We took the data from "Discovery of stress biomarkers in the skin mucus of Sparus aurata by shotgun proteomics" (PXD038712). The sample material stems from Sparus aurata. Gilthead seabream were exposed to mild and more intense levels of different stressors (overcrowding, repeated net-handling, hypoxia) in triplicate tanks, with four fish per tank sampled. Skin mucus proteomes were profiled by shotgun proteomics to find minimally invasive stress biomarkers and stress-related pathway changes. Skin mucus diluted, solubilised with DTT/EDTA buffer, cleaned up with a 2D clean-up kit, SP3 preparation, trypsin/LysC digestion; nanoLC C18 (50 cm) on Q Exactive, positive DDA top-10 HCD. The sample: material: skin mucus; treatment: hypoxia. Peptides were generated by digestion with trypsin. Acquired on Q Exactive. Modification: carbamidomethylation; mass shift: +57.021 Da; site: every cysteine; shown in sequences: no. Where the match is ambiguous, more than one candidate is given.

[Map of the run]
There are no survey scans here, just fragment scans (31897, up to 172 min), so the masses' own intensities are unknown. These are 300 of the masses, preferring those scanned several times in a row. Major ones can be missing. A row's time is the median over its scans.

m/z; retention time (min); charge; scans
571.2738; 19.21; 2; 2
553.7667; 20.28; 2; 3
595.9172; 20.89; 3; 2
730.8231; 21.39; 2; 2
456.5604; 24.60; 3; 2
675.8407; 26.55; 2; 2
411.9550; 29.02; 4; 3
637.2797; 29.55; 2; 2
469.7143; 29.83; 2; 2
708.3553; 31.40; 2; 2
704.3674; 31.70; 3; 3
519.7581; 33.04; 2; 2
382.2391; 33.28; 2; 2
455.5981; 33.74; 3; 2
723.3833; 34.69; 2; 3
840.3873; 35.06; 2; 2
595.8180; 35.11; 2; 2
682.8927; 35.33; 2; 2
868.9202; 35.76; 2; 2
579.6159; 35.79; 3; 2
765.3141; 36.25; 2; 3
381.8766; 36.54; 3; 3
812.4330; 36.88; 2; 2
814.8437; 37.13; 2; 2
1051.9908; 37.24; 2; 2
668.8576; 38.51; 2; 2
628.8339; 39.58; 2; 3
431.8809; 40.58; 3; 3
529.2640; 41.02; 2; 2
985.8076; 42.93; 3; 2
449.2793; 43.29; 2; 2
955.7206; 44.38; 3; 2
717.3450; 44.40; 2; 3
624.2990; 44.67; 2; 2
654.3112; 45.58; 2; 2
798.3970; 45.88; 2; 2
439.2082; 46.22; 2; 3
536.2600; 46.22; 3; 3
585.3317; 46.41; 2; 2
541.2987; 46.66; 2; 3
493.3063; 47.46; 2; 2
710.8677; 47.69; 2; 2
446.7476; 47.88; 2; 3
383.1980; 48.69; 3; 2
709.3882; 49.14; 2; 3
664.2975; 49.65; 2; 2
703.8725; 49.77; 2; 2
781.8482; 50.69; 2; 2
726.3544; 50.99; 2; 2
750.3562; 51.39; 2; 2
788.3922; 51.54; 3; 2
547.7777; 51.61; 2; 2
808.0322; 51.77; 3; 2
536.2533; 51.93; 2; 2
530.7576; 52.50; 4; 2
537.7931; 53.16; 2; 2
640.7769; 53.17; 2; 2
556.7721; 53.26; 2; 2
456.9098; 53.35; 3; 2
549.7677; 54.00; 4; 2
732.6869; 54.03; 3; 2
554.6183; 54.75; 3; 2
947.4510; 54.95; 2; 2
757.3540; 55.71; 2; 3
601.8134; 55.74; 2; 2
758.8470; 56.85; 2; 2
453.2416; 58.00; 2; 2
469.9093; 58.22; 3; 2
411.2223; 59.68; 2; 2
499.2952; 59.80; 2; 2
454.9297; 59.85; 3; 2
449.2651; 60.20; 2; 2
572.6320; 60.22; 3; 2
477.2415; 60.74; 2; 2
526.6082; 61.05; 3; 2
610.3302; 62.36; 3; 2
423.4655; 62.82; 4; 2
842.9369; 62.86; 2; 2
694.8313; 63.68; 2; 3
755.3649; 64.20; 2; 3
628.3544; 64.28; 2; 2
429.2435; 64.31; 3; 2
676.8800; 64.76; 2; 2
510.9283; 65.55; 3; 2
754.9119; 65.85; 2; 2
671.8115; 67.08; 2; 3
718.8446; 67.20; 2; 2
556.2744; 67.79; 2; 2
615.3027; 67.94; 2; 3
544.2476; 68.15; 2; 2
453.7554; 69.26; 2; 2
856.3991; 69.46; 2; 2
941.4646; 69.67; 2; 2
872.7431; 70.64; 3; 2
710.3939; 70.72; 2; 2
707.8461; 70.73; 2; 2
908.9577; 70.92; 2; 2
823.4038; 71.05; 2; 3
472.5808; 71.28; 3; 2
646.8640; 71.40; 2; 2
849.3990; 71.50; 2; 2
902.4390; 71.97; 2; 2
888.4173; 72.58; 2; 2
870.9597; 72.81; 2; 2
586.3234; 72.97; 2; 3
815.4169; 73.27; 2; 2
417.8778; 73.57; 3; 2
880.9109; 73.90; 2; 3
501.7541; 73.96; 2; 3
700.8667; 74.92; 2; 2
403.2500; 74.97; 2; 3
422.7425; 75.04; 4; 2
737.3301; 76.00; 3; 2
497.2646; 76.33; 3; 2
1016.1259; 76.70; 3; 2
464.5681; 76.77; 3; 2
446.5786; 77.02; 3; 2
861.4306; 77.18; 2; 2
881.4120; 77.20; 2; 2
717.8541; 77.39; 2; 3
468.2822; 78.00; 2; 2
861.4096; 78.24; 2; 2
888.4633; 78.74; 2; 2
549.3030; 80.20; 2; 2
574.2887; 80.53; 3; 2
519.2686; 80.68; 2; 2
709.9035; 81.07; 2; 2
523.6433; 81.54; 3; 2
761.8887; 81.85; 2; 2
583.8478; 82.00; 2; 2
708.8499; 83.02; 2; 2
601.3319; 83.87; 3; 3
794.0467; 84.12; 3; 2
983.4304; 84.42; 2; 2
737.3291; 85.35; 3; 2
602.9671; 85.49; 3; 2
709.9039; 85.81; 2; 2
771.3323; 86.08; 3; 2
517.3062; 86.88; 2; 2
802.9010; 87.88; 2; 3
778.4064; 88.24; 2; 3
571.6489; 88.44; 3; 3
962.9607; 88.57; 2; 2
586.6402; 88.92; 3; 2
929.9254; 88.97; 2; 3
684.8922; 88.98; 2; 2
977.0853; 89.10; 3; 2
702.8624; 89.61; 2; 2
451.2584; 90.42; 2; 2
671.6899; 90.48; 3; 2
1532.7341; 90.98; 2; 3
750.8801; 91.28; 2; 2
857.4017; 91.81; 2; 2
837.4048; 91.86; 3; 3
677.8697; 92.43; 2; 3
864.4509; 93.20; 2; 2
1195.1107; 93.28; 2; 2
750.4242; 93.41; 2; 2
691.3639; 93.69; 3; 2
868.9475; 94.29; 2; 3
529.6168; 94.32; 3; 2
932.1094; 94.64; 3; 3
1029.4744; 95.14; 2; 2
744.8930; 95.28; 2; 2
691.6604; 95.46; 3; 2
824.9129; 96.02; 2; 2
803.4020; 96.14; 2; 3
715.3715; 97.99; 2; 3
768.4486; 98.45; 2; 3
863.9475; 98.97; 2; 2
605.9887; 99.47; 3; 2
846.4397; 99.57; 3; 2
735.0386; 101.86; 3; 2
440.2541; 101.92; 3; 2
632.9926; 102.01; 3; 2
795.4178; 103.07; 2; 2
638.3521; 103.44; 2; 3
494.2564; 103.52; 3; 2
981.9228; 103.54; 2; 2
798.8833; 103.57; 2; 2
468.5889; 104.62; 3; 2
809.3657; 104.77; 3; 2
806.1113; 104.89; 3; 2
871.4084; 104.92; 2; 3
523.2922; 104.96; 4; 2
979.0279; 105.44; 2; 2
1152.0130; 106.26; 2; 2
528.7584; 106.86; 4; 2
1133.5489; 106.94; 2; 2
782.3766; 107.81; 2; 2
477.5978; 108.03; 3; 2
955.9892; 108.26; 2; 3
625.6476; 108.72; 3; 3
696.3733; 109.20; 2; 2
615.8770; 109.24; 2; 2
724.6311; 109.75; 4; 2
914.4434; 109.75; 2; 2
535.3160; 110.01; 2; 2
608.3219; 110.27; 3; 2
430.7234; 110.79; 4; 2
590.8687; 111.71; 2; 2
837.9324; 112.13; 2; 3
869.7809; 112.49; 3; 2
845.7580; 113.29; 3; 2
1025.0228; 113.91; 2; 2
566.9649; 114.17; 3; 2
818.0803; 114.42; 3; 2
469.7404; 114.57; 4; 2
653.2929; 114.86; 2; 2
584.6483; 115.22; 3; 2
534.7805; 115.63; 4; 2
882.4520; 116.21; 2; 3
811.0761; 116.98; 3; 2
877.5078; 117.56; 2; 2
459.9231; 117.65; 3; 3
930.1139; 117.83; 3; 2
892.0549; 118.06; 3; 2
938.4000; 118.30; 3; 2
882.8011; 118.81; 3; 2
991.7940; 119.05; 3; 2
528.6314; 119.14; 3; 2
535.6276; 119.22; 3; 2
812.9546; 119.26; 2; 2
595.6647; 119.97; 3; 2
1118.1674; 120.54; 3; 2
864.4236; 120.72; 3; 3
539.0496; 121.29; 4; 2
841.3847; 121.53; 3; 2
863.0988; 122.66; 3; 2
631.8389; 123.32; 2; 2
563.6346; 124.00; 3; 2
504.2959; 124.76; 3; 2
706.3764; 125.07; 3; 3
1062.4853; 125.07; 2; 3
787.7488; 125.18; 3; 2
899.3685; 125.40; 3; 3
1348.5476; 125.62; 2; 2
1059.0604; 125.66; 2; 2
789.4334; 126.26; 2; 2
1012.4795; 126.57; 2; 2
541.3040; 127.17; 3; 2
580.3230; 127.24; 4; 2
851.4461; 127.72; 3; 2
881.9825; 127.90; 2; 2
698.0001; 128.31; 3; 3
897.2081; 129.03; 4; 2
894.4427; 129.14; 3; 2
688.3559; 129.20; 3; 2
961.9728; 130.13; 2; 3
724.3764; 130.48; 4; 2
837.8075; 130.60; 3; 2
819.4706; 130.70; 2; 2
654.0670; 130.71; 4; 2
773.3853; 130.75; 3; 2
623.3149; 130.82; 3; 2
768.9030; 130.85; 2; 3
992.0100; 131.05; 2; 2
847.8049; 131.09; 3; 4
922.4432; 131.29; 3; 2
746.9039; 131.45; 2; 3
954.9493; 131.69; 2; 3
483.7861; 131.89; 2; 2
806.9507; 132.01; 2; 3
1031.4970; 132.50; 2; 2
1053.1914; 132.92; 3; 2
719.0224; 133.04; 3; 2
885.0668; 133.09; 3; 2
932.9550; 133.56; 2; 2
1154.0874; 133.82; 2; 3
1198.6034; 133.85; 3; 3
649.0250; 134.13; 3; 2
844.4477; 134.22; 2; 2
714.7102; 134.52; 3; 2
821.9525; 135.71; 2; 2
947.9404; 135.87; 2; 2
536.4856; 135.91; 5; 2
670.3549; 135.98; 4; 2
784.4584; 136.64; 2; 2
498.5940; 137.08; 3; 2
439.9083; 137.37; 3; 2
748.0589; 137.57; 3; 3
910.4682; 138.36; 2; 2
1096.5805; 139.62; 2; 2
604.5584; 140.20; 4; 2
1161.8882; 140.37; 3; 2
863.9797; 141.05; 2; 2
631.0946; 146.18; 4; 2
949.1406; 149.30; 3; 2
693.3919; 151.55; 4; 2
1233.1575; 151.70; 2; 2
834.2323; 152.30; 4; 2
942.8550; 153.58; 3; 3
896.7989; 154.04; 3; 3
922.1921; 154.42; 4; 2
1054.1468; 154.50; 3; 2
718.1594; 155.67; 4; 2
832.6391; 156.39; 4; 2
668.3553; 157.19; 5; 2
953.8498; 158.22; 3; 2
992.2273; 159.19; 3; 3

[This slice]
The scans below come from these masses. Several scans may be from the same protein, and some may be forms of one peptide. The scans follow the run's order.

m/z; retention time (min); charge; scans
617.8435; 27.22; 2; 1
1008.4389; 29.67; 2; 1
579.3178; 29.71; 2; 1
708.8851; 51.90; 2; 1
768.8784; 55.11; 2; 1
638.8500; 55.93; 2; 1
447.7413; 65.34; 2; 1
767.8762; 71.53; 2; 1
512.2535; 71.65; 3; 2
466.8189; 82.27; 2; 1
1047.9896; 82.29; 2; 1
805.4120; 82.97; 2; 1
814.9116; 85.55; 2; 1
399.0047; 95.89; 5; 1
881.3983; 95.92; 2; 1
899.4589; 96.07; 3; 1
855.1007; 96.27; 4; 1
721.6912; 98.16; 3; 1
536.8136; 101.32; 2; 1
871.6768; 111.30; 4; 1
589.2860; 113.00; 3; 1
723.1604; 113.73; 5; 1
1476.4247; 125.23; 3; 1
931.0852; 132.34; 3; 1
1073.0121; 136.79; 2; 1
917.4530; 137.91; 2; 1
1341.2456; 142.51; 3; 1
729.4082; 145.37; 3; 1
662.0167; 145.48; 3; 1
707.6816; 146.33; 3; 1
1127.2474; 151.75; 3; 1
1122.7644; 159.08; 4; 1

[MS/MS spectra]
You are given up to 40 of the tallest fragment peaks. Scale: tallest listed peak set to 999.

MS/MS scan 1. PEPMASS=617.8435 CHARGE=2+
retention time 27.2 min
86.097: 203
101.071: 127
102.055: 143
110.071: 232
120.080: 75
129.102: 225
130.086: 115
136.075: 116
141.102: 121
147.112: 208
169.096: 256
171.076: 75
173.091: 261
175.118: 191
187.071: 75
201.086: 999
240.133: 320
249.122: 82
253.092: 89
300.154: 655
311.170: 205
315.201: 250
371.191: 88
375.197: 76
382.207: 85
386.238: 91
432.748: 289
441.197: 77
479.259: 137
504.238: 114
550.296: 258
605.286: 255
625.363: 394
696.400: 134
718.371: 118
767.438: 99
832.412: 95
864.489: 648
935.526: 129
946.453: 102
Assignment: AEVAPAAPAAAPAK (confident, 99%)
Peak identities:
* 147.112 = y1
* 315.201 = y3
* 386.238 = y4
* 625.363 = y7
* 696.400 = y8
* 767.438 = y9
* 864.489 = y10
* 432.748 = y10^2
* 935.526 = y11
* 201.086 = b2
* 300.154 = b3
* 371.191 = b4
* 129.102 = y1-H2O
* 130.086 = y1-NH3
* 173.091 = a2
* 141.102 = internal AP-CO
* 169.096 = internal AP
* 240.133 = internal APA
* 311.170 = internal APAA
* 479.259 = internal PAAPAA
* 102.055 = imm. E

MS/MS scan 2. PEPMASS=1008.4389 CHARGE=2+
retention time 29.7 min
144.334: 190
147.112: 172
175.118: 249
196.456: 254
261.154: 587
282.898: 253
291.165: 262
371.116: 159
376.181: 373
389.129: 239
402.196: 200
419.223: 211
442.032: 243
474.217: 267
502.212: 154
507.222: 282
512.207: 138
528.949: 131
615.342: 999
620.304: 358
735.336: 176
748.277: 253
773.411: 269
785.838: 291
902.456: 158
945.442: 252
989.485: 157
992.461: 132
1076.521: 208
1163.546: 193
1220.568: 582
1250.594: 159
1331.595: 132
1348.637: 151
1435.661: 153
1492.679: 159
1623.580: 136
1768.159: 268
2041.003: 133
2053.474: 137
Assignment: SSDSFGSQGSSSEGTPVQGSK (confident, 99%)
Peak identities:
* 147.112 = y1
* 291.165 = y3
* 419.223 = y4
* 615.342 = y6
* 773.411 = y8
* 902.456 = y9
* 989.485 = y10
* 1076.521 = y11
* 1163.546 = y12
* 1220.568 = y13
* 1348.637 = y14
* 1435.661 = y15
* 1492.679 = y16
* 402.196 = y4-NH3
* 1331.595 = y14-NH3

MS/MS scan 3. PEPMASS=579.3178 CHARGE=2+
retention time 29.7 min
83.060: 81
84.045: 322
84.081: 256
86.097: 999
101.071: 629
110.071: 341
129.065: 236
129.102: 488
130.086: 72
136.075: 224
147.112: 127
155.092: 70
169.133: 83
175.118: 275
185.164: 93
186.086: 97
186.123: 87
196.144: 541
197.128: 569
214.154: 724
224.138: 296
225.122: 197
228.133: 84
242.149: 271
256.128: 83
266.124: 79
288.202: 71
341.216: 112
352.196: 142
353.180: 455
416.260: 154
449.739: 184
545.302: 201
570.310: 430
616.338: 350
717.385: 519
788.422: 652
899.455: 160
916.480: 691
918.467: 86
Assignment: QIQATAEQIR (confident, 99%)
Peak identities:
* 175.118 = y1
* 288.202 = y2
* 416.260 = y3
* 545.302 = y4
* 616.338 = y5
* 717.385 = y6
* 788.422 = y7
* 916.480 = y8
* 242.149 = b2
* 899.455 = y8-NH3
* 449.739 = y8-H2O^2
* 224.138 = b2-H2O
* 225.122 = b2-NH3
* 352.196 = b3-H2O
* 353.180 = b3-NH3
* 101.071 = a1
* 214.154 = a2
* 570.310 = precursor-H2O^2
* 84.045 = imm. E-H2O
* 86.097 = imm. L/I

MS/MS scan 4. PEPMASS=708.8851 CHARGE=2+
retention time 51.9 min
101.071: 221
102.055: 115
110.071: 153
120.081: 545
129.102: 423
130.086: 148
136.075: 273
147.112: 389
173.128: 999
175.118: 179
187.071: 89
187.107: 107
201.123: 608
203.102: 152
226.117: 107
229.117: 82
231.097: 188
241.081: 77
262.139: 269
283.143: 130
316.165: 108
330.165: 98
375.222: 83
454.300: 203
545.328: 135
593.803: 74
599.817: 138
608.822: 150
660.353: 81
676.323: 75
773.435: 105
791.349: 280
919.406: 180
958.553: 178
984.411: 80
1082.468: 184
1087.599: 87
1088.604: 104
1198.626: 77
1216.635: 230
Assignment: TVEEGKIDGIIDK (confident, 99%)
Peak identities:
* 147.112 = y1
* 262.139 = y2
* 375.222 = y3
* 545.328 = y5
* 660.353 = y6
* 773.435 = y7
* 958.553 = y9
* 1087.599 = y10
* 1216.635 = y11
* 608.822 = y11^2
* 201.123 = b2
* 330.165 = b3
* 129.102 = y1-H2O
* 130.086 = y1-NH3
* 1198.626 = y11-H2O
* 599.817 = y11-H2O^2
* 173.128 = a2
* 187.071 = internal EG
* 229.117 = internal VE
* 102.055 = imm. E
* 1088.604 = y10+i

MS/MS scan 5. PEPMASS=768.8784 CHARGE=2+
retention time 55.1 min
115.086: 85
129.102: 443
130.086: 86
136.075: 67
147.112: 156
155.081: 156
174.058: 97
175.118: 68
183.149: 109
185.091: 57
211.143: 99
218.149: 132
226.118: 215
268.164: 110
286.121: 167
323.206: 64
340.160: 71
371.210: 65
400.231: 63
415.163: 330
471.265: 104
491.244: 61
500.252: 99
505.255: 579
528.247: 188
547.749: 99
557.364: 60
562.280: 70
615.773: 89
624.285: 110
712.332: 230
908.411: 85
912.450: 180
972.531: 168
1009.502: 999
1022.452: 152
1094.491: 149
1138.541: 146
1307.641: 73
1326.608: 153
Assignment: LPGMEPPNTEAPQR (confident, 99%)
Peak identities:
* 175.118 = y1
* 400.231 = y3
* 471.265 = y4
* 912.450 = y8
* 1009.502 = y9
* 505.255 = y9^2
* 1138.541 = y10
* 1326.608 = y12
* 712.332 = y13^2
* 211.143 = b2
* 268.164 = b3
* 528.247 = b5
* 183.149 = a2
* 500.252 = a5
* 155.081 = internal PG
* 226.118 = internal PQ
* 286.121 = internal PGM
* 415.163 = internal PGME

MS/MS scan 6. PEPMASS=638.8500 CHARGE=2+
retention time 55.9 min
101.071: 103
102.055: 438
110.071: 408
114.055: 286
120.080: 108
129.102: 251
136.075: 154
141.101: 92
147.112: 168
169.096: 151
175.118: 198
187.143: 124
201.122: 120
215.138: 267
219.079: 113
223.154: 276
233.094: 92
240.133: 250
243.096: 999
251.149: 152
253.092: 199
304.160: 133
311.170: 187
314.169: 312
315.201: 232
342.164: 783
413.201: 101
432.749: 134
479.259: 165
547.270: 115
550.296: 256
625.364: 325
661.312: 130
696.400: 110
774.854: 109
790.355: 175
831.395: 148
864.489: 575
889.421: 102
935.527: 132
Against scan 1, the neutral mass is about 42.01 Da heavier. Recurring here: scan 1's y1, y3, y7, y8, y10, y10^2 and y11. Shifted by that mass: scan 1's b2 to 243.096, b3 to 342.164, b4 to 413.201.
Assignment: (ac)-AEVAPAAPAAAPAK (confident, 99%)
Peak identities:
* 147.112 = y1
* 315.201 = y3
* 625.364 = y7
* 696.400 = y8
* 864.489 = y10
* 432.749 = y10^2
* 935.527 = y11
* 114.055 = b1
* 243.096 = b2
* 342.164 = b3
* 413.201 = b4
* 129.102 = y1-H2O
* 201.122 = y2-NH3
* 314.169 = a3
* 141.101 = internal AP-CO
* 169.096 = internal AP
* 240.133 = internal APA
* 311.170 = internal APAA
* 479.259 = internal PAAPAA
* 102.055 = imm. E

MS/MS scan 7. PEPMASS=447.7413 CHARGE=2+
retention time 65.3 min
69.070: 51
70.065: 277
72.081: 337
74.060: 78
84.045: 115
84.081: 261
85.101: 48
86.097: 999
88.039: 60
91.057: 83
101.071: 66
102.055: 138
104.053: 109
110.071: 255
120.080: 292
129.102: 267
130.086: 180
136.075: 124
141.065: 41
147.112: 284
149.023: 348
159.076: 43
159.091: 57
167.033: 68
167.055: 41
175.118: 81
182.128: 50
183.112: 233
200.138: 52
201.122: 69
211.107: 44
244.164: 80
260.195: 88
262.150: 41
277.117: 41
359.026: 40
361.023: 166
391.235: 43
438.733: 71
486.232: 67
Assignment: QVEFMIK (fairly confident, 90%)
Peak identities:
* 147.112 = y1
* 260.195 = y2
* 391.235 = y3
* 129.102 = y1-H2O
* 130.086 = y1-NH3
* 211.107 = b2-NH3
* 486.232 = b4-H2O
* 101.071 = a1
* 200.138 = a2
* 438.733 = precursor-H2O^2
* 277.117 = internal EF
* 72.081 = imm. V
* 84.045 = imm. E-H2O
* 84.081 = imm. K-NH3
* 86.097 = imm. L/I
* 102.055 = imm. E
* 104.053 = imm. M
* 120.080 = imm. F

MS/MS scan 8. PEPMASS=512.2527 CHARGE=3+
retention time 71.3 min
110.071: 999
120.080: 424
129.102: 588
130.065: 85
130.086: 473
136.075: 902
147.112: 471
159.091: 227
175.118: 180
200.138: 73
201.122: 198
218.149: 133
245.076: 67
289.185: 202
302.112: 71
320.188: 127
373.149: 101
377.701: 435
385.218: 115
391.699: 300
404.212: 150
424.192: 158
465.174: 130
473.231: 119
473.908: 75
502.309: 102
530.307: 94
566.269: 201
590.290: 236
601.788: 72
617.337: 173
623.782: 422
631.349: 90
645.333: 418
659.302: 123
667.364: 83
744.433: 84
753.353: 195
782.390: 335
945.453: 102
Assignment: DIRPYHYWDAAK (confident, 99%)
Peak identities:
* 147.112 = y1
* 218.149 = y2
* 289.185 = y3
* 404.212 = y4
* 590.290 = y5
* 753.353 = y6
* 473.908 = y11^3
* 385.218 = b3
* 645.333 = b5
* 782.390 = b6
* 391.699 = b6^2
* 945.453 = b7
* 473.231 = b7^2
* 566.269 = b8^2
* 623.782 = b9^2
* 659.302 = b10^2
* 129.102 = y1-H2O
* 130.086 = y1-NH3
* 200.138 = y2-H2O
* 201.122 = a2
* 617.337 = a5
* 302.112 = internal WD
* 373.149 = internal WDA
* 465.174 = internal YWD
* 530.307 = internal IRPY
* 110.071 = imm. H
* 136.075 = imm. Y
* 159.091 = imm. W

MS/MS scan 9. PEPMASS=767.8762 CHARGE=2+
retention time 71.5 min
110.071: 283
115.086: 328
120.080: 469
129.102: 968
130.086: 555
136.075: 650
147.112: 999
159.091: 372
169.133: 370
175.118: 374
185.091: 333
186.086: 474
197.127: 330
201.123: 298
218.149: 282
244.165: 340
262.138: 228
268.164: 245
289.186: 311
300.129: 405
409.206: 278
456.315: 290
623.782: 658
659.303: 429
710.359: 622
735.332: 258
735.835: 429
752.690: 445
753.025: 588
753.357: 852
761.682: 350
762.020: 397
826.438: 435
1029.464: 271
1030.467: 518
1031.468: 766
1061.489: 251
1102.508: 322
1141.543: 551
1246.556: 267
Same neutral mass as scan 8, in a different charge state and at about the same time. Shared peaks include that scan's b9^2, b10^2, y1, y2, y3 and y6.
Assignment: DIRPYHYWDAAK (fairly confident, 90%)
Peak identities:
* 147.112 = y1
* 218.149 = y2
* 289.186 = y3
* 753.357 = y6
* 710.359 = y11^2
* 1246.556 = b9
* 623.782 = b9^2
* 659.303 = b10^2
* 129.102 = y1-H2O
* 130.086 = y1-NH3
* 201.123 = a2
* 110.071 = imm. H
* 136.075 = imm. Y
* 159.091 = imm. W

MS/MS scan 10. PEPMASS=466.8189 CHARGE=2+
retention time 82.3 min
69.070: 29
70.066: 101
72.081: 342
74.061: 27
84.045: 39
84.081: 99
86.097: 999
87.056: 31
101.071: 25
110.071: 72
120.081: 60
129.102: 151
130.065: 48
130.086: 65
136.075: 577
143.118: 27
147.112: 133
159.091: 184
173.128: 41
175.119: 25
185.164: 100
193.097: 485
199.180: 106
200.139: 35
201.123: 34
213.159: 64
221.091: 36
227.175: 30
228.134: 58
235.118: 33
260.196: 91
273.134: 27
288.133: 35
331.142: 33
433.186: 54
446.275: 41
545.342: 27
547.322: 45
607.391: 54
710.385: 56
Assignment: LVIPHLLK (fairly confident, 95%)
Peak identities:
* 147.112 = y1
* 260.196 = y2
* 607.391 = y5
* 213.159 = b2
* 129.102 = y1-H2O
* 130.086 = y1-NH3
* 185.164 = a2
* 199.180 = internal LL-CO
* 227.175 = internal LL
* 235.118 = internal PH
* 70.066 = imm. P
* 72.081 = imm. V
* 84.081 = imm. K-NH3
* 86.097 = imm. L/I
* 110.071 = imm. H

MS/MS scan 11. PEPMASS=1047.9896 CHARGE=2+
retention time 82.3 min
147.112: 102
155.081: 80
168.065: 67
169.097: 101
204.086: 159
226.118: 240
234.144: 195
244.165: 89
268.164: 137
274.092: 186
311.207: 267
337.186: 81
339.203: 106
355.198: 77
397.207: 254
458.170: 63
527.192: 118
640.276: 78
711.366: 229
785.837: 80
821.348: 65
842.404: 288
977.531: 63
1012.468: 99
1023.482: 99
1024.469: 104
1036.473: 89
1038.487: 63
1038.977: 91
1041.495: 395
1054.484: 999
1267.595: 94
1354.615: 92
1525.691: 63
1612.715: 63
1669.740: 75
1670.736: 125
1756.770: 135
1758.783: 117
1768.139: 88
Assignment: APGLSGSGNSGGVPDMGGSIYSK (confident, 99%)
Peak identities:
* 147.112 = y1
* 234.144 = y2
* 397.207 = y3
* 711.366 = y7
* 842.404 = y8
* 1054.484 = y10
* 1267.595 = y13
* 1354.615 = y14
* 1525.691 = y16
* 1612.715 = y17
* 1669.740 = y18
* 1756.770 = y19
* 1012.468 = y22^2
* 169.097 = b2
* 226.118 = b3
* 339.203 = b4
* 1041.495 = b13
* 1036.473 = y10-H2O
* 1023.482 = b13-H2O
* 1024.469 = b13-NH3
* 311.207 = a4
* 1038.977 = precursor-H2O^2
* 155.081 = internal PG
* 268.164 = internal PGL
* 355.198 = internal PGLS
* 458.170 = internal PDMGG
* 1670.736 = y18+i

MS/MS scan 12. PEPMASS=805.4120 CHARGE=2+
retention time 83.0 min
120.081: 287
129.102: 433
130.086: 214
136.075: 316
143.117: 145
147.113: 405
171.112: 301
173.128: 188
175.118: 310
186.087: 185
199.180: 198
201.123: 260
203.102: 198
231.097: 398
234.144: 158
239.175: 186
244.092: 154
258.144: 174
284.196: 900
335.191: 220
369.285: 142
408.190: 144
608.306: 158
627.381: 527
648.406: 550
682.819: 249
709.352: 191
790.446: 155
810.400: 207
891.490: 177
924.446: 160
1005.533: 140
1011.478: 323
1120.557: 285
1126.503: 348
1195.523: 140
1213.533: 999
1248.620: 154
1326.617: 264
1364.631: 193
Assignment: LGLLSDSNTTCLTSK (confident, 99%)
Peak identities:
* 147.113 = y1
* 234.144 = y2
* 335.191 = y3
* 608.306 = y5
* 709.352 = y6
* 810.400 = y7
* 924.446 = y8
* 1011.478 = y9
* 1126.503 = y10
* 1213.533 = y11
* 1326.617 = y12
* 171.112 = b2
* 284.196 = b3
* 129.102 = y1-H2O
* 130.086 = y1-NH3
* 1195.523 = y11-H2O
* 143.117 = a2
* 173.128 = internal LS-CO
* 201.123 = internal LS
* 203.102 = internal TT

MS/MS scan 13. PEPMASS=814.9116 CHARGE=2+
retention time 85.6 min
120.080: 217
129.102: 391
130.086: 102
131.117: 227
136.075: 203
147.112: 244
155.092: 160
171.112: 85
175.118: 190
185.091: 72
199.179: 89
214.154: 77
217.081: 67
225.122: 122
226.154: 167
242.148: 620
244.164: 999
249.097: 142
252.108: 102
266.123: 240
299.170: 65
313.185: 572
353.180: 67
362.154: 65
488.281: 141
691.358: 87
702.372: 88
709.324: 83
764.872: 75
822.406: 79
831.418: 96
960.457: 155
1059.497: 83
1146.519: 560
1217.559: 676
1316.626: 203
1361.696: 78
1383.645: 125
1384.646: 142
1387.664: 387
Assignment: LQAVAGEEEVDEALR (confident, 99%)
Peak identities:
* 175.118 = y1
* 488.281 = y4
* 702.372 = y6
* 831.418 = y7
* 960.457 = y8
* 1146.519 = y10
* 1217.559 = y11
* 1316.626 = y12
* 1387.664 = y13
* 242.148 = b2
* 313.185 = b3
* 225.122 = b2-NH3
* 214.154 = a2
* 171.112 = internal AV
* 299.170 = internal QAV

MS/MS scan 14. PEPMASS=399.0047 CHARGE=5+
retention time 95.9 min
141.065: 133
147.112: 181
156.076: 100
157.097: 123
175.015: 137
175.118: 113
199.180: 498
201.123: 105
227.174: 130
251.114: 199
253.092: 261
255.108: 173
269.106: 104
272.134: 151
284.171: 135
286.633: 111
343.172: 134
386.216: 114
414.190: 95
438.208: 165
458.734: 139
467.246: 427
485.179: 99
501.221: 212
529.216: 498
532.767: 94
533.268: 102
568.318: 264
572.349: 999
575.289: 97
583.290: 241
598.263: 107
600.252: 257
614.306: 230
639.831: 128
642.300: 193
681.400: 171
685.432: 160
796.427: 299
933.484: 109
Assignment: ADRPCILTMHDIGLNHK (confident, 99%)
Peak identities:
* 147.112 = y1
* 284.171 = y2
* 568.318 = y5
* 681.400 = y6
* 796.427 = y7
* 933.484 = y8
* 467.246 = y8^2
* 532.767 = y9^2
* 583.290 = y10^2
* 639.831 = y11^2
* 343.172 = b3
* 600.252 = b5
* 458.734 = y8-NH3^2
* 414.190 = internal RPC
* 485.179 = internal TMHD
* 529.216 = internal DRPC
* 533.268 = y9^2+i

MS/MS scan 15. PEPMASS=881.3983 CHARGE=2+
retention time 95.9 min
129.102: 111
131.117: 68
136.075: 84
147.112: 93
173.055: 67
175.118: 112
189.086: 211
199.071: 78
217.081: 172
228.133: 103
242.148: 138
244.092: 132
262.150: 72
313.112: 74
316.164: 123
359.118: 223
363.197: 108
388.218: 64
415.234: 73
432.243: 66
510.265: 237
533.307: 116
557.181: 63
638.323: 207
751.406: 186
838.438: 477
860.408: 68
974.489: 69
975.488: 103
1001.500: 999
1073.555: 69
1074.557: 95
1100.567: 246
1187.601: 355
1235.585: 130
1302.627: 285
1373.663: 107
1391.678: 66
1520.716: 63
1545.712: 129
Assignment: SEN(deam)GADSVYSLQFTSR (fairly confident, 85%); or anything else (doubtful, 15%)
Peak identities:
* 175.118 = y1
* 262.150 = y2
* 363.197 = y3
* 510.265 = y4
* 638.323 = y5
* 751.406 = y6
* 838.438 = y7
* 1001.500 = y8
* 1100.567 = y9
* 1187.601 = y10
* 1302.627 = y11
* 1373.663 = y12
* 1545.712 = y14
* 217.081 = b2
* 199.071 = b2-H2O
* 557.181 = b6-H2O
* 189.086 = a2
* 173.055 = internal N(deam)G
* 242.148 = internal LQ
* 244.092 = internal N(deam)GA
* 359.118 = internal N(deam)GAD
* 136.075 = imm. Y

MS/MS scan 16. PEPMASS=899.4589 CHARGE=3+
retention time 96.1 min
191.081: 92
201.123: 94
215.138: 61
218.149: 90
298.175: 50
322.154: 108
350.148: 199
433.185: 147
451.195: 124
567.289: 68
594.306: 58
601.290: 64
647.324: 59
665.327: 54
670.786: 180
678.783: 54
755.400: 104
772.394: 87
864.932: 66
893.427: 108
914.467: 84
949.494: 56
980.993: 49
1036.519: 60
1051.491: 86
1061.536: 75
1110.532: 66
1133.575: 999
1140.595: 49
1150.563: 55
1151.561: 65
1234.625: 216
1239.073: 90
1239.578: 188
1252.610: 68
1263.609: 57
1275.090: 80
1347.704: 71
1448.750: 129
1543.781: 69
Assignment: TVSEPLNQVANPNSAIFGGAKPREEA (fairly confident, 90%)
Peak identities:
* 601.290 = y5
* 914.467 = y9
* 1061.536 = y10
* 1543.781 = y15
* 772.394 = y15^2
* 864.932 = y17^2
* 1140.595 = y22^2
* 201.123 = b2

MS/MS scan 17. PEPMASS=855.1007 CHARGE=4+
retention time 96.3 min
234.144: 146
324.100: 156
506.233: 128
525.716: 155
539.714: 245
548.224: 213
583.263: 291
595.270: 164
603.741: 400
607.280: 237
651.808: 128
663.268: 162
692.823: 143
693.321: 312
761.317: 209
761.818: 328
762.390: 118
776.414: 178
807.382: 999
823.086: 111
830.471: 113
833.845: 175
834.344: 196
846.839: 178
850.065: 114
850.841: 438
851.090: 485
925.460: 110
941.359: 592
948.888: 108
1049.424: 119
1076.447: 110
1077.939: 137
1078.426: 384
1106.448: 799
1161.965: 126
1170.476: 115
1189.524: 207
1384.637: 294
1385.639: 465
Assignment: EFRDDYDHQGGGGSTEFGSSGFRDDDYMGGR (fairly confident, 90%)
Peak identities:
* 583.263 = y5
* 833.845 = y15^2
* 948.888 = y17^2
* 1049.424 = y20^2
* 1077.939 = y21^2
* 1106.448 = y22^2
* 1170.476 = y23^2
* 663.268 = b5
* 941.359 = b7
* 1078.426 = b8
* 539.714 = b8^2
* 603.741 = b9^2
* 1161.965 = y23-NH3^2
* 850.841 = precursor-NH3^4
* 834.344 = y15^2+i
* 851.090 = precursor-NH3^4+i

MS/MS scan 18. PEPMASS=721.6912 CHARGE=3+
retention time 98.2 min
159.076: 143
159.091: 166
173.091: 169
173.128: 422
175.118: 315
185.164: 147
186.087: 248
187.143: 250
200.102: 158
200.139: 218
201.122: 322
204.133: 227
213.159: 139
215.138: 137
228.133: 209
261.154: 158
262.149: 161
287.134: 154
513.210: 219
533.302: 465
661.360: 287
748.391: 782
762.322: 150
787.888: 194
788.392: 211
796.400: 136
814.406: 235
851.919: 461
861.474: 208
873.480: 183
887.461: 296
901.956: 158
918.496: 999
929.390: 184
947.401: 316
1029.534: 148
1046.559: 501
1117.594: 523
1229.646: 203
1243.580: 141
Assignment: QVGMGGMTGQVAQGLSQGTISR (confident, 99%)
Peak identities:
* 175.118 = y1
* 262.149 = y2
* 533.302 = y5
* 661.360 = y6
* 748.391 = y7
* 861.474 = y8
* 918.496 = y9
* 1046.559 = y10
* 1117.594 = y11
* 228.133 = b2
* 762.322 = b8
* 947.401 = b10
* 1029.534 = y10-NH3
* 513.210 = b6-NH3
* 929.390 = b10-H2O
* 200.139 = a2
* 159.076 = internal TG
* 173.128 = internal LS-CO
* 186.087 = internal GQ
* 187.143 = internal TI-CO
* 200.102 = internal AQ
* 201.122 = internal LS
* 215.138 = internal TI
* 287.134 = internal TGQ

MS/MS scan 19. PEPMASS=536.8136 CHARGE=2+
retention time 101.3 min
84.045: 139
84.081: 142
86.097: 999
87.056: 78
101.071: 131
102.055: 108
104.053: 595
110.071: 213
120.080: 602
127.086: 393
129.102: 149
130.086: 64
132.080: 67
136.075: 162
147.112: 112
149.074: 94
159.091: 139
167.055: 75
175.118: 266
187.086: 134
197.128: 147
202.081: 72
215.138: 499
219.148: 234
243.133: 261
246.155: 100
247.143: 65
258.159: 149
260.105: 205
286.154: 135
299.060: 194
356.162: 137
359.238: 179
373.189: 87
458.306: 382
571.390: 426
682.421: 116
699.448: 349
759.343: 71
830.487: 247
Assignment: ELMQIVLAR (confident, 99%)
Peak identities:
* 175.118 = y1
* 246.155 = y2
* 359.238 = y3
* 458.306 = y4
* 571.390 = y5
* 699.448 = y6
* 830.487 = y7
* 243.133 = b2
* 682.421 = y6-NH3
* 356.162 = b3-H2O
* 102.055 = a1
* 215.138 = a2
* 260.105 = internal MQ
* 373.189 = internal LMQ
* 84.045 = imm. E-H2O
* 86.097 = imm. L/I
* 101.071 = imm. Q
* 104.053 = imm. M

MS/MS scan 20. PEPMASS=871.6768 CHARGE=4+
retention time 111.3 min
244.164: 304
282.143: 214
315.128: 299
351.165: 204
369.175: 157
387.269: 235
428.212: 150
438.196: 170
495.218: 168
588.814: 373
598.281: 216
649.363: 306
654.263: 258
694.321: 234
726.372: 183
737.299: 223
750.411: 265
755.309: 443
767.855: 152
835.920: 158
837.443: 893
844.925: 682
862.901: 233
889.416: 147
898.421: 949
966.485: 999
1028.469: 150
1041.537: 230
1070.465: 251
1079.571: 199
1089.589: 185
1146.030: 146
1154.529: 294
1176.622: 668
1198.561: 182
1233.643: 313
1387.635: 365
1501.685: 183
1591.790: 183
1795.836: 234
Assignment: MEQHGATPAFKPPSSSAAPPSSSGPIESTFDVIR (fairly confident, 90%)
Peak identities:
* 387.269 = y3
* 649.363 = y5
* 750.411 = y6
* 837.443 = y7
* 966.485 = y8
* 1079.571 = y9
* 1176.622 = y10
* 588.814 = y10^2
* 1233.643 = y11
* 1591.790 = y15
* 844.925 = y16^2
* 654.263 = b6
* 755.309 = b7
* 1070.465 = b10
* 1198.561 = b11
* 862.901 = b17^2
* 1795.836 = b18
* 898.421 = b18^2
* 1154.529 = b24^2
* 835.920 = y16-H2O^2
* 737.299 = b7-H2O
* 889.416 = b18-H2O^2
* 282.143 = internal PPS
* 369.175 = internal PPSS

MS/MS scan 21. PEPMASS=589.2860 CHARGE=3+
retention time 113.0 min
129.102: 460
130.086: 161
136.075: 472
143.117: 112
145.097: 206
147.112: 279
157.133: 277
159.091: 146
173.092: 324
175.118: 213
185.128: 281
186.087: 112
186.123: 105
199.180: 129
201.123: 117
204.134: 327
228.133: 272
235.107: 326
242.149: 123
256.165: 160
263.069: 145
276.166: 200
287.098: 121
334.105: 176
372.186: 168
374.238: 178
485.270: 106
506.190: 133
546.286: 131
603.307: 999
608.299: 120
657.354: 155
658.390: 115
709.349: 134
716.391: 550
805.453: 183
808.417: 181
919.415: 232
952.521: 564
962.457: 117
Assignment: TAIQTAAM(ox)DMLGGDGIGK (confident, 98%)
Peak identities:
* 147.112 = y1
* 204.134 = y2
* 374.238 = y4
* 546.286 = y6
* 603.307 = y7
* 716.391 = y8
* 962.457 = y10
* 173.092 = b2
* 657.354 = b7
* 919.415 = b9
* 129.102 = y1-H2O
* 130.086 = y1-NH3
* 186.123 = y2-H2O
* 145.097 = a2
* 228.133 = internal LGG
* 287.098 = internal GGDG
* 334.105 = internal AM(ox)D
* 372.186 = internal QTAA

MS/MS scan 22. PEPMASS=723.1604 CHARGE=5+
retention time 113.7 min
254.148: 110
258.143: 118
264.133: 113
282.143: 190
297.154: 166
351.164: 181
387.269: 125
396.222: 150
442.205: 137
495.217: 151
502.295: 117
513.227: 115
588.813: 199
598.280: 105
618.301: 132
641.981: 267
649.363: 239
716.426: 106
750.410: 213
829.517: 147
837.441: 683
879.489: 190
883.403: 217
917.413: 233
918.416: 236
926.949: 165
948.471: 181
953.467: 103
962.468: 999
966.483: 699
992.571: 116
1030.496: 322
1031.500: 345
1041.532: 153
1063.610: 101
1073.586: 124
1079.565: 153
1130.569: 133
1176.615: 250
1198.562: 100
Relative to scan 20, this peptide measures about 128.09 Da heavier. Recurring here: that scan's y3, y5, y6, y7, y8, y9, y10 and y10^2. Shifted by that mass, divided by the ion's charge: scan 20's b7 to 883.403 (b8 here), b10 to 1198.562 (b11 here), b17^2 to 926.949 (b18^2 here), b18^2 to 962.468 (b19^2 here).
Assignment: KMEQHGATPAFKPPSSSAAPPSSSGPIESTFDVIR (fairly confident, 90%)
Peak identities:
* 387.269 = y3
* 502.295 = y4
* 649.363 = y5
* 750.410 = y6
* 837.441 = y7
* 966.483 = y8
* 1079.565 = y9
* 1176.615 = y10
* 588.813 = y10^2
* 883.403 = b8
* 442.205 = b8^2
* 1198.562 = b11
* 926.949 = b18^2
* 618.301 = b18^3
* 962.468 = b19^2
* 641.981 = b19^3
* 948.471 = y8-H2O
* 953.467 = b19-H2O^2
* 264.133 = internal PPS-H2O
* 282.143 = internal PPS
* 513.227 = internal PPSSSG

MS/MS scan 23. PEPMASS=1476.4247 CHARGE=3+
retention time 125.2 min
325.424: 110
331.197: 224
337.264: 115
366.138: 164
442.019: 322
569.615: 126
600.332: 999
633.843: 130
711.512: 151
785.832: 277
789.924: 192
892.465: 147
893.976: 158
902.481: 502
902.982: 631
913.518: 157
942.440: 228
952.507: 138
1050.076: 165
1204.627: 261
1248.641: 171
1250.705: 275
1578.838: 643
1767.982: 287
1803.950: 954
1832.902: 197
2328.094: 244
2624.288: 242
Assignment: no confident match

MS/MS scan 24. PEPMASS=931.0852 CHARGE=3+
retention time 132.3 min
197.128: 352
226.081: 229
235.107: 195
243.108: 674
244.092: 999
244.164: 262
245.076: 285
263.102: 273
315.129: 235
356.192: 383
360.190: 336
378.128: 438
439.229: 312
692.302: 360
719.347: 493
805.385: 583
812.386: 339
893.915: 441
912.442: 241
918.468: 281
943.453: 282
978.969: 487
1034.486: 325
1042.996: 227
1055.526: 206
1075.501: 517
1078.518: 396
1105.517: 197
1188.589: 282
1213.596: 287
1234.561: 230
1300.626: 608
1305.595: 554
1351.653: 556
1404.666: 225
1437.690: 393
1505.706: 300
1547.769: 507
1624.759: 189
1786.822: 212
Assignment: FDDEEAQAVYWHSSAHILGEAMER (confident, 99%)
Peak identities:
* 692.302 = y6
* 805.385 = y7
* 918.468 = y8
* 1055.526 = y9
* 1213.596 = y11
* 1300.626 = y12
* 1437.690 = y13
* 719.347 = y13^2
* 812.386 = y14^2
* 1786.822 = y15
* 893.915 = y15^2
* 943.453 = y16^2
* 978.969 = y17^2
* 1042.996 = y18^2
* 1078.518 = y19^2
* 263.102 = b2
* 378.128 = b3
* 1034.486 = y18-NH3^2
* 235.107 = a2
* 245.076 = internal DE
Looks chimeric with: NQLTVAEAEYFDAVYK (2+, m/z 930.95): b2 243.108, b3 356.192, y9 1105.517, y10 1234.561, y11 1305.595, y12 1404.666, y13 1505.706

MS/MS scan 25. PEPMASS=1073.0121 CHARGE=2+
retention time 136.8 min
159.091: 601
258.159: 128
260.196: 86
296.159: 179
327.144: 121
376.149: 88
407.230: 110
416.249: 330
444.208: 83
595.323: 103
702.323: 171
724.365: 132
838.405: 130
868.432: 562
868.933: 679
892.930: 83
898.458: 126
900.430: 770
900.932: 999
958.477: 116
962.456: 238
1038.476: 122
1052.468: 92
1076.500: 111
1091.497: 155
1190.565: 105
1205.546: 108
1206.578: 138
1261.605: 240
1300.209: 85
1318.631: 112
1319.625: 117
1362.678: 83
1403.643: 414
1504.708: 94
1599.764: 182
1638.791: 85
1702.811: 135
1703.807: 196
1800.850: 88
Assignment: LPMDYYGVTFPGTTAAMPGR (tentative, 60%); or anything else (tentative, 40%)
Peak identities:
* 958.477 = y10
* 1206.578 = y12
* 1362.678 = y14

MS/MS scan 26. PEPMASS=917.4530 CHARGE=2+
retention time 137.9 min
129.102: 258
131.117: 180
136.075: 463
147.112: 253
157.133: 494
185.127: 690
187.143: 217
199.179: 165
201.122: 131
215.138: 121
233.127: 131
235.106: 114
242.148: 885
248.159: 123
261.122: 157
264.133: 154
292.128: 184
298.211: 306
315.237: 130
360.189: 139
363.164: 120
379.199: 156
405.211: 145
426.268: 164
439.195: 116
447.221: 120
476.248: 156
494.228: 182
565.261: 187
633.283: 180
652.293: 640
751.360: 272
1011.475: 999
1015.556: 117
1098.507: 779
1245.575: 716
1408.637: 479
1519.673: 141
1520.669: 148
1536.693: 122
Assignment: ALIQYFSPYVSADMTK (fairly confident, 90%)
Peak identities:
* 147.112 = y1
* 248.159 = y2
* 379.199 = y3
* 494.228 = y4
* 565.261 = y5
* 652.293 = y6
* 751.360 = y7
* 1011.475 = y9
* 1098.507 = y10
* 1245.575 = y11
* 1408.637 = y12
* 1536.693 = y13
* 185.127 = b2
* 298.211 = b3
* 426.268 = b4
* 129.102 = y1-H2O
* 1519.673 = y13-NH3
* 157.133 = a2
* 233.127 = internal PY-CO
* 235.106 = internal FS
* 242.148 = internal IQ
* 261.122 = internal PY
* 264.133 = internal QY-CO
* 292.128 = internal QY
* 360.189 = internal PYV
* 405.211 = internal IQY
* 439.195 = internal QYF
* 447.221 = internal SPYV
* 633.283 = internal PYVSAD
* 136.075 = imm. Y
* 1520.669 = y13-NH3+i

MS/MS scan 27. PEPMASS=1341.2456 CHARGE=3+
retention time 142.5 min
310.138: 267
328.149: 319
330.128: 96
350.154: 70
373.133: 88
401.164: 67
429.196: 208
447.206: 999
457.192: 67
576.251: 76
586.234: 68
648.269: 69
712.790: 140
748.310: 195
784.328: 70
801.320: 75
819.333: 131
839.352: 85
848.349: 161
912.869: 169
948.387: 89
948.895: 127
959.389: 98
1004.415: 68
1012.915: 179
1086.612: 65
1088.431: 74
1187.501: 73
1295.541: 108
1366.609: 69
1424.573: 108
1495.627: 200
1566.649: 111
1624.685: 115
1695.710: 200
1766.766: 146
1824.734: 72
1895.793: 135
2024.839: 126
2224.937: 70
Assignment: none found

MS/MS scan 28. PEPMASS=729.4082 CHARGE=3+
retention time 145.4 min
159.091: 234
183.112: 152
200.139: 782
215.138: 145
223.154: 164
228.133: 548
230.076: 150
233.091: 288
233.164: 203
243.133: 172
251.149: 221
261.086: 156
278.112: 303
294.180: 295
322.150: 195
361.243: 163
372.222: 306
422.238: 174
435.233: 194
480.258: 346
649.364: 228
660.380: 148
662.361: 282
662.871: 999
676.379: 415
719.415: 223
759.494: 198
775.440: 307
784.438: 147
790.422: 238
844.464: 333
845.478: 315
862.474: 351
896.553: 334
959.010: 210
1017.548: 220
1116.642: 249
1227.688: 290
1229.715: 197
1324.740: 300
Assignment: SPHILNLSPPLNLNPVWFK (confident, 99%)
Peak identities:
* 294.180 = y2
* 480.258 = y3
* 676.379 = y5
* 790.422 = y6
* 1017.548 = y8
* 1227.688 = y10
* 1324.740 = y11
* 662.871 = y11^2
* 322.150 = b3
* 435.233 = b4
* 662.361 = b6
* 775.440 = b7
* 862.474 = b8
* 844.464 = b8-H2O
* 200.139 = internal LN-CO
* 223.154 = internal HI-CO
* 228.133 = internal LN
* 251.149 = internal HI
* 422.238 = internal PPLN
* 649.364 = internal PPLNLN
* 159.091 = imm. W

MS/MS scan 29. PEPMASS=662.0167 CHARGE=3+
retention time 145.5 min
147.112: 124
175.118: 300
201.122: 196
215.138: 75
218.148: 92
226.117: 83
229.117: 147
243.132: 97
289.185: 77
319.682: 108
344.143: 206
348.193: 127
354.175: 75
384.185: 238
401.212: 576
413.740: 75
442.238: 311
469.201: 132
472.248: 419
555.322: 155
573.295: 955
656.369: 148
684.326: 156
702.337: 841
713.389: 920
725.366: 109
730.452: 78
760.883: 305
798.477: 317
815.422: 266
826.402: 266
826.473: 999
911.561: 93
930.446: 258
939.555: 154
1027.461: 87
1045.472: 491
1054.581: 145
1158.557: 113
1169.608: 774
Assignment: RGLDITGLLDDLETAPER (confident, 99%)
Peak identities:
* 175.118 = y1
* 401.212 = y3
* 472.248 = y4
* 573.295 = y5
* 702.337 = y6
* 815.422 = y7
* 930.446 = y8
* 1045.472 = y9
* 1158.557 = y10
* 442.238 = b4
* 555.322 = b5
* 656.369 = b6
* 713.389 = b7
* 826.473 = b8
* 413.740 = b8^2
* 939.555 = b9
* 1054.581 = b10
* 1169.608 = b11
* 384.185 = y3-NH3
* 684.326 = y6-H2O
* 1027.461 = y9-H2O
* 319.682 = b6-H2O^2
* 348.193 = b7-H2O^2
* 798.477 = a8
* 911.561 = a9
* 201.122 = internal LD-CO
* 215.138 = internal IT
* 229.117 = internal LD
* 243.132 = internal LE
* 344.143 = internal LDD

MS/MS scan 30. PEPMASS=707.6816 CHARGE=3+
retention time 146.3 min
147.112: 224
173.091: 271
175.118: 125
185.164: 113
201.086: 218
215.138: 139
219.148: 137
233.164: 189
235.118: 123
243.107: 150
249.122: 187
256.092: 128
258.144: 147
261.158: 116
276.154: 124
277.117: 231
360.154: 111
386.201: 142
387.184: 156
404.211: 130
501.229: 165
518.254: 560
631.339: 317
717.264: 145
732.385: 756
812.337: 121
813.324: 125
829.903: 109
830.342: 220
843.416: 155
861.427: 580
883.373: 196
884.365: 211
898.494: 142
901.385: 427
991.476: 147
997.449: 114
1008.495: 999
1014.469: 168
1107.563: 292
Assignment: AEDNADTLALVFETLNQEK (confident, 99%)
Peak identities:
* 147.112 = y1
* 276.154 = y2
* 404.211 = y3
* 518.254 = y4
* 631.339 = y5
* 732.385 = y6
* 861.427 = y7
* 1008.495 = y8
* 1107.563 = y9
* 201.086 = b2
* 717.264 = b7
* 830.342 = b8
* 901.385 = b9
* 1014.469 = b10
* 258.144 = y2-H2O
* 386.201 = y3-H2O
* 387.184 = y3-NH3
* 501.229 = y4-NH3
* 843.416 = y7-H2O
* 991.476 = y8-NH3
* 812.337 = b8-H2O
* 813.324 = b8-NH3
* 883.373 = b9-H2O
* 884.365 = b9-NH3
* 997.449 = b10-NH3
* 173.091 = a2
* 215.138 = internal TL
* 243.107 = internal NQ
* 249.122 = internal FE-CO
* 277.117 = internal FE

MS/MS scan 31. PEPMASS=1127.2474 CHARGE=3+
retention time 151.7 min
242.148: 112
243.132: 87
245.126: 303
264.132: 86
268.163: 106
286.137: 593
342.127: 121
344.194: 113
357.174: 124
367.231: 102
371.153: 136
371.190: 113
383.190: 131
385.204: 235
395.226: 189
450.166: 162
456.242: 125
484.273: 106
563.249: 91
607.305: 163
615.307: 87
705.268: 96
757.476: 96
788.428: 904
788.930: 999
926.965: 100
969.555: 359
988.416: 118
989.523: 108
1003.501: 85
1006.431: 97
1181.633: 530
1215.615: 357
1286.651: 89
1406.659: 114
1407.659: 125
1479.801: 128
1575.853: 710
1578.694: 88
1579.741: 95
Assignment: DVAVAPDESFESLTPFVPPSIPDPDAILLEAK (tentative, 60%); or anything else (tentative, 40%)
Peak identities:
* 757.476 = y7
* 969.555 = y9
* 1181.633 = y11
* 1575.853 = y15
* 788.428 = y15^2
* 286.137 = b3
* 385.204 = b4
* 456.242 = b5
* 242.148 = internal AVA
* 243.132 = internal LE
* 245.126 = internal PF
* 268.163 = internal VAP
* 342.127 = internal PDE
* 344.194 = internal PFV
* 383.190 = internal VAPD
* 395.226 = internal PPSI
* 607.305 = internal PPSIPD
* 705.268 = internal PDESFE
* 788.930 = y15^2+i

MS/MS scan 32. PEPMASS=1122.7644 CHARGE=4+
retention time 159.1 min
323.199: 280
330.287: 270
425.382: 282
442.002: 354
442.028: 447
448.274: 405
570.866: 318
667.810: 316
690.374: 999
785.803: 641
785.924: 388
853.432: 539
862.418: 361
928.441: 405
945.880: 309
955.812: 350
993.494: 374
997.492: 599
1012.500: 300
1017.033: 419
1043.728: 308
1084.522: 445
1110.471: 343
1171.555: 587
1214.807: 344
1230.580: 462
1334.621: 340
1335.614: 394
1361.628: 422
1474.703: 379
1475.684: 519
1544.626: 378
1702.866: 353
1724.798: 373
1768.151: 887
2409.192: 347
Assignment: unidentified

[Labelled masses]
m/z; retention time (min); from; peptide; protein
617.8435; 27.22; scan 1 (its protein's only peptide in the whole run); AEVAPAAPAAAPAK; Histone H1 (A0A671WNY4) (rests on one peptide)
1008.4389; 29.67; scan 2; SSDSFGSQGSSSEGTPVQGSK; DST
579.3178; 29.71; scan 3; QIQATAEQIR; Ubiquitin associated protein 2b (A0A671VN86)
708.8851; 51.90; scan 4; TVEEGKIDGIIDK; SYAP1
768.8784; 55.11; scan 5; LPGMEPPNTEAPQR; Ubiquitin associated protein 2b (A0A671VN86)
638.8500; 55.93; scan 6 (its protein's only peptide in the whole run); (ac)-AEVAPAAPAAAPAK; Histone H1 (A0A671WNY4) (rests on one peptide)
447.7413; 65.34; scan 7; QVEFMIK; GOT1
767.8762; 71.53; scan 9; DIRPYHYWDAAK; GOT1
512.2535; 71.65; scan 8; DIRPYHYWDAAK; GOT1
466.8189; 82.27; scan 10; LVIPHLLK; HSDL2
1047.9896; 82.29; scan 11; APGLSGSGNSGGVPDMGGSIYSK; Ubiquitin associated protein 2b (A0A671VN86)
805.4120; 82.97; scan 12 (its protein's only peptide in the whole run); LGLLSDSNTTCLTSK; MED24 (rests on one peptide)
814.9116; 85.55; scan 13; LQAVAGEEEVDEALR; MCM5
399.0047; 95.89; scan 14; ADRPCILTMHDIGLNHK; NDRG1
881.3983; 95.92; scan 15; SEN(deam)GADSVYSLQFTSR; kng1
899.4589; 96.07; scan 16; TVSEPLNQVANPNSAIFGGAKPREEA; EIF4H
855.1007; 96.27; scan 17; EFRDDYDHQGGGGSTEFGSSGFRDDDYMGGR; EIF4H
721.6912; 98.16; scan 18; QVGMGGMTGQVAQGLSQGTISR; Desmoglein 2 (A0A671Y448)
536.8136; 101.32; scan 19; ELMQIVLAR; AP1S1
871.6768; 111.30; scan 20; MEQHGATPAFKPPSSSAAPPSSSGPIESTFDVIR; HSDL2
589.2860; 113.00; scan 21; TAIQTAAM(ox)DMLGGDGIGK; HSDL2
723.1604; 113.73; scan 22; KMEQHGATPAFKPPSSSAAPPSSSGPIESTFDVIR; HSDL2
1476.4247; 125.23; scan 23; no label; -
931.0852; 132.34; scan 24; FDDEEAQAVYWHSSAHILGEAMER; TARS1
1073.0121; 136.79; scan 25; LPMDYYGVTFPGTTAAMPGR (uncertain); Ubiquitin associated protein 2b (A0A671VN86), if the peptide is right
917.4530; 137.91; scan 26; ALIQYFSPYVSADMTK; GPS1
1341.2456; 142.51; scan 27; no label; -
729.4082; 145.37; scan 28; SPHILNLSPPLNLNPVWFK; HSDL2
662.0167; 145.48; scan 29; RGLDITGLLDDLETAPER; GOT1
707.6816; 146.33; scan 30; AEDNADTLALVFETLNQEK; PCNA
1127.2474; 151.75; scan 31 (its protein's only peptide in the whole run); DVAVAPDESFESLTPFVPPSIPDPDAILLEAK (uncertain); tapbpl, if the peptide is right (rests on one peptide)
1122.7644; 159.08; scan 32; no label; -

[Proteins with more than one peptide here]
- Scans 3, 5 and 11: 3 peptides of Ubiquitin associated protein 2b (LOC115581831, A0A671VN86). These scans cover residues 30-39, 487-500 and 1067-1089 of its 1186 residues. Scan 25 may belong here too.
- Scans 7, 8, 9 and 29: 3 peptides of Aspartate aminotransferase (GOT1, A0A671WT87). These scans cover residues 156-185 and 371-377 of its 414 residues.
- Scans 10, 20, 21, 22 and 28: 5 peptides of Hydroxysteroid dehydrogenase-like protein 2 (HSDL2, A0A671W370). These scans cover residues 156-163, 166-184, 220-237 and 305-339 of its 440 residues.
- Scans 16 and 17: 2 peptides of Eukaryotic translation initiation factor 4H (EIF4H, A0A671TVN6). These scans cover residues 159-189 and 247-272 of its 272 residues.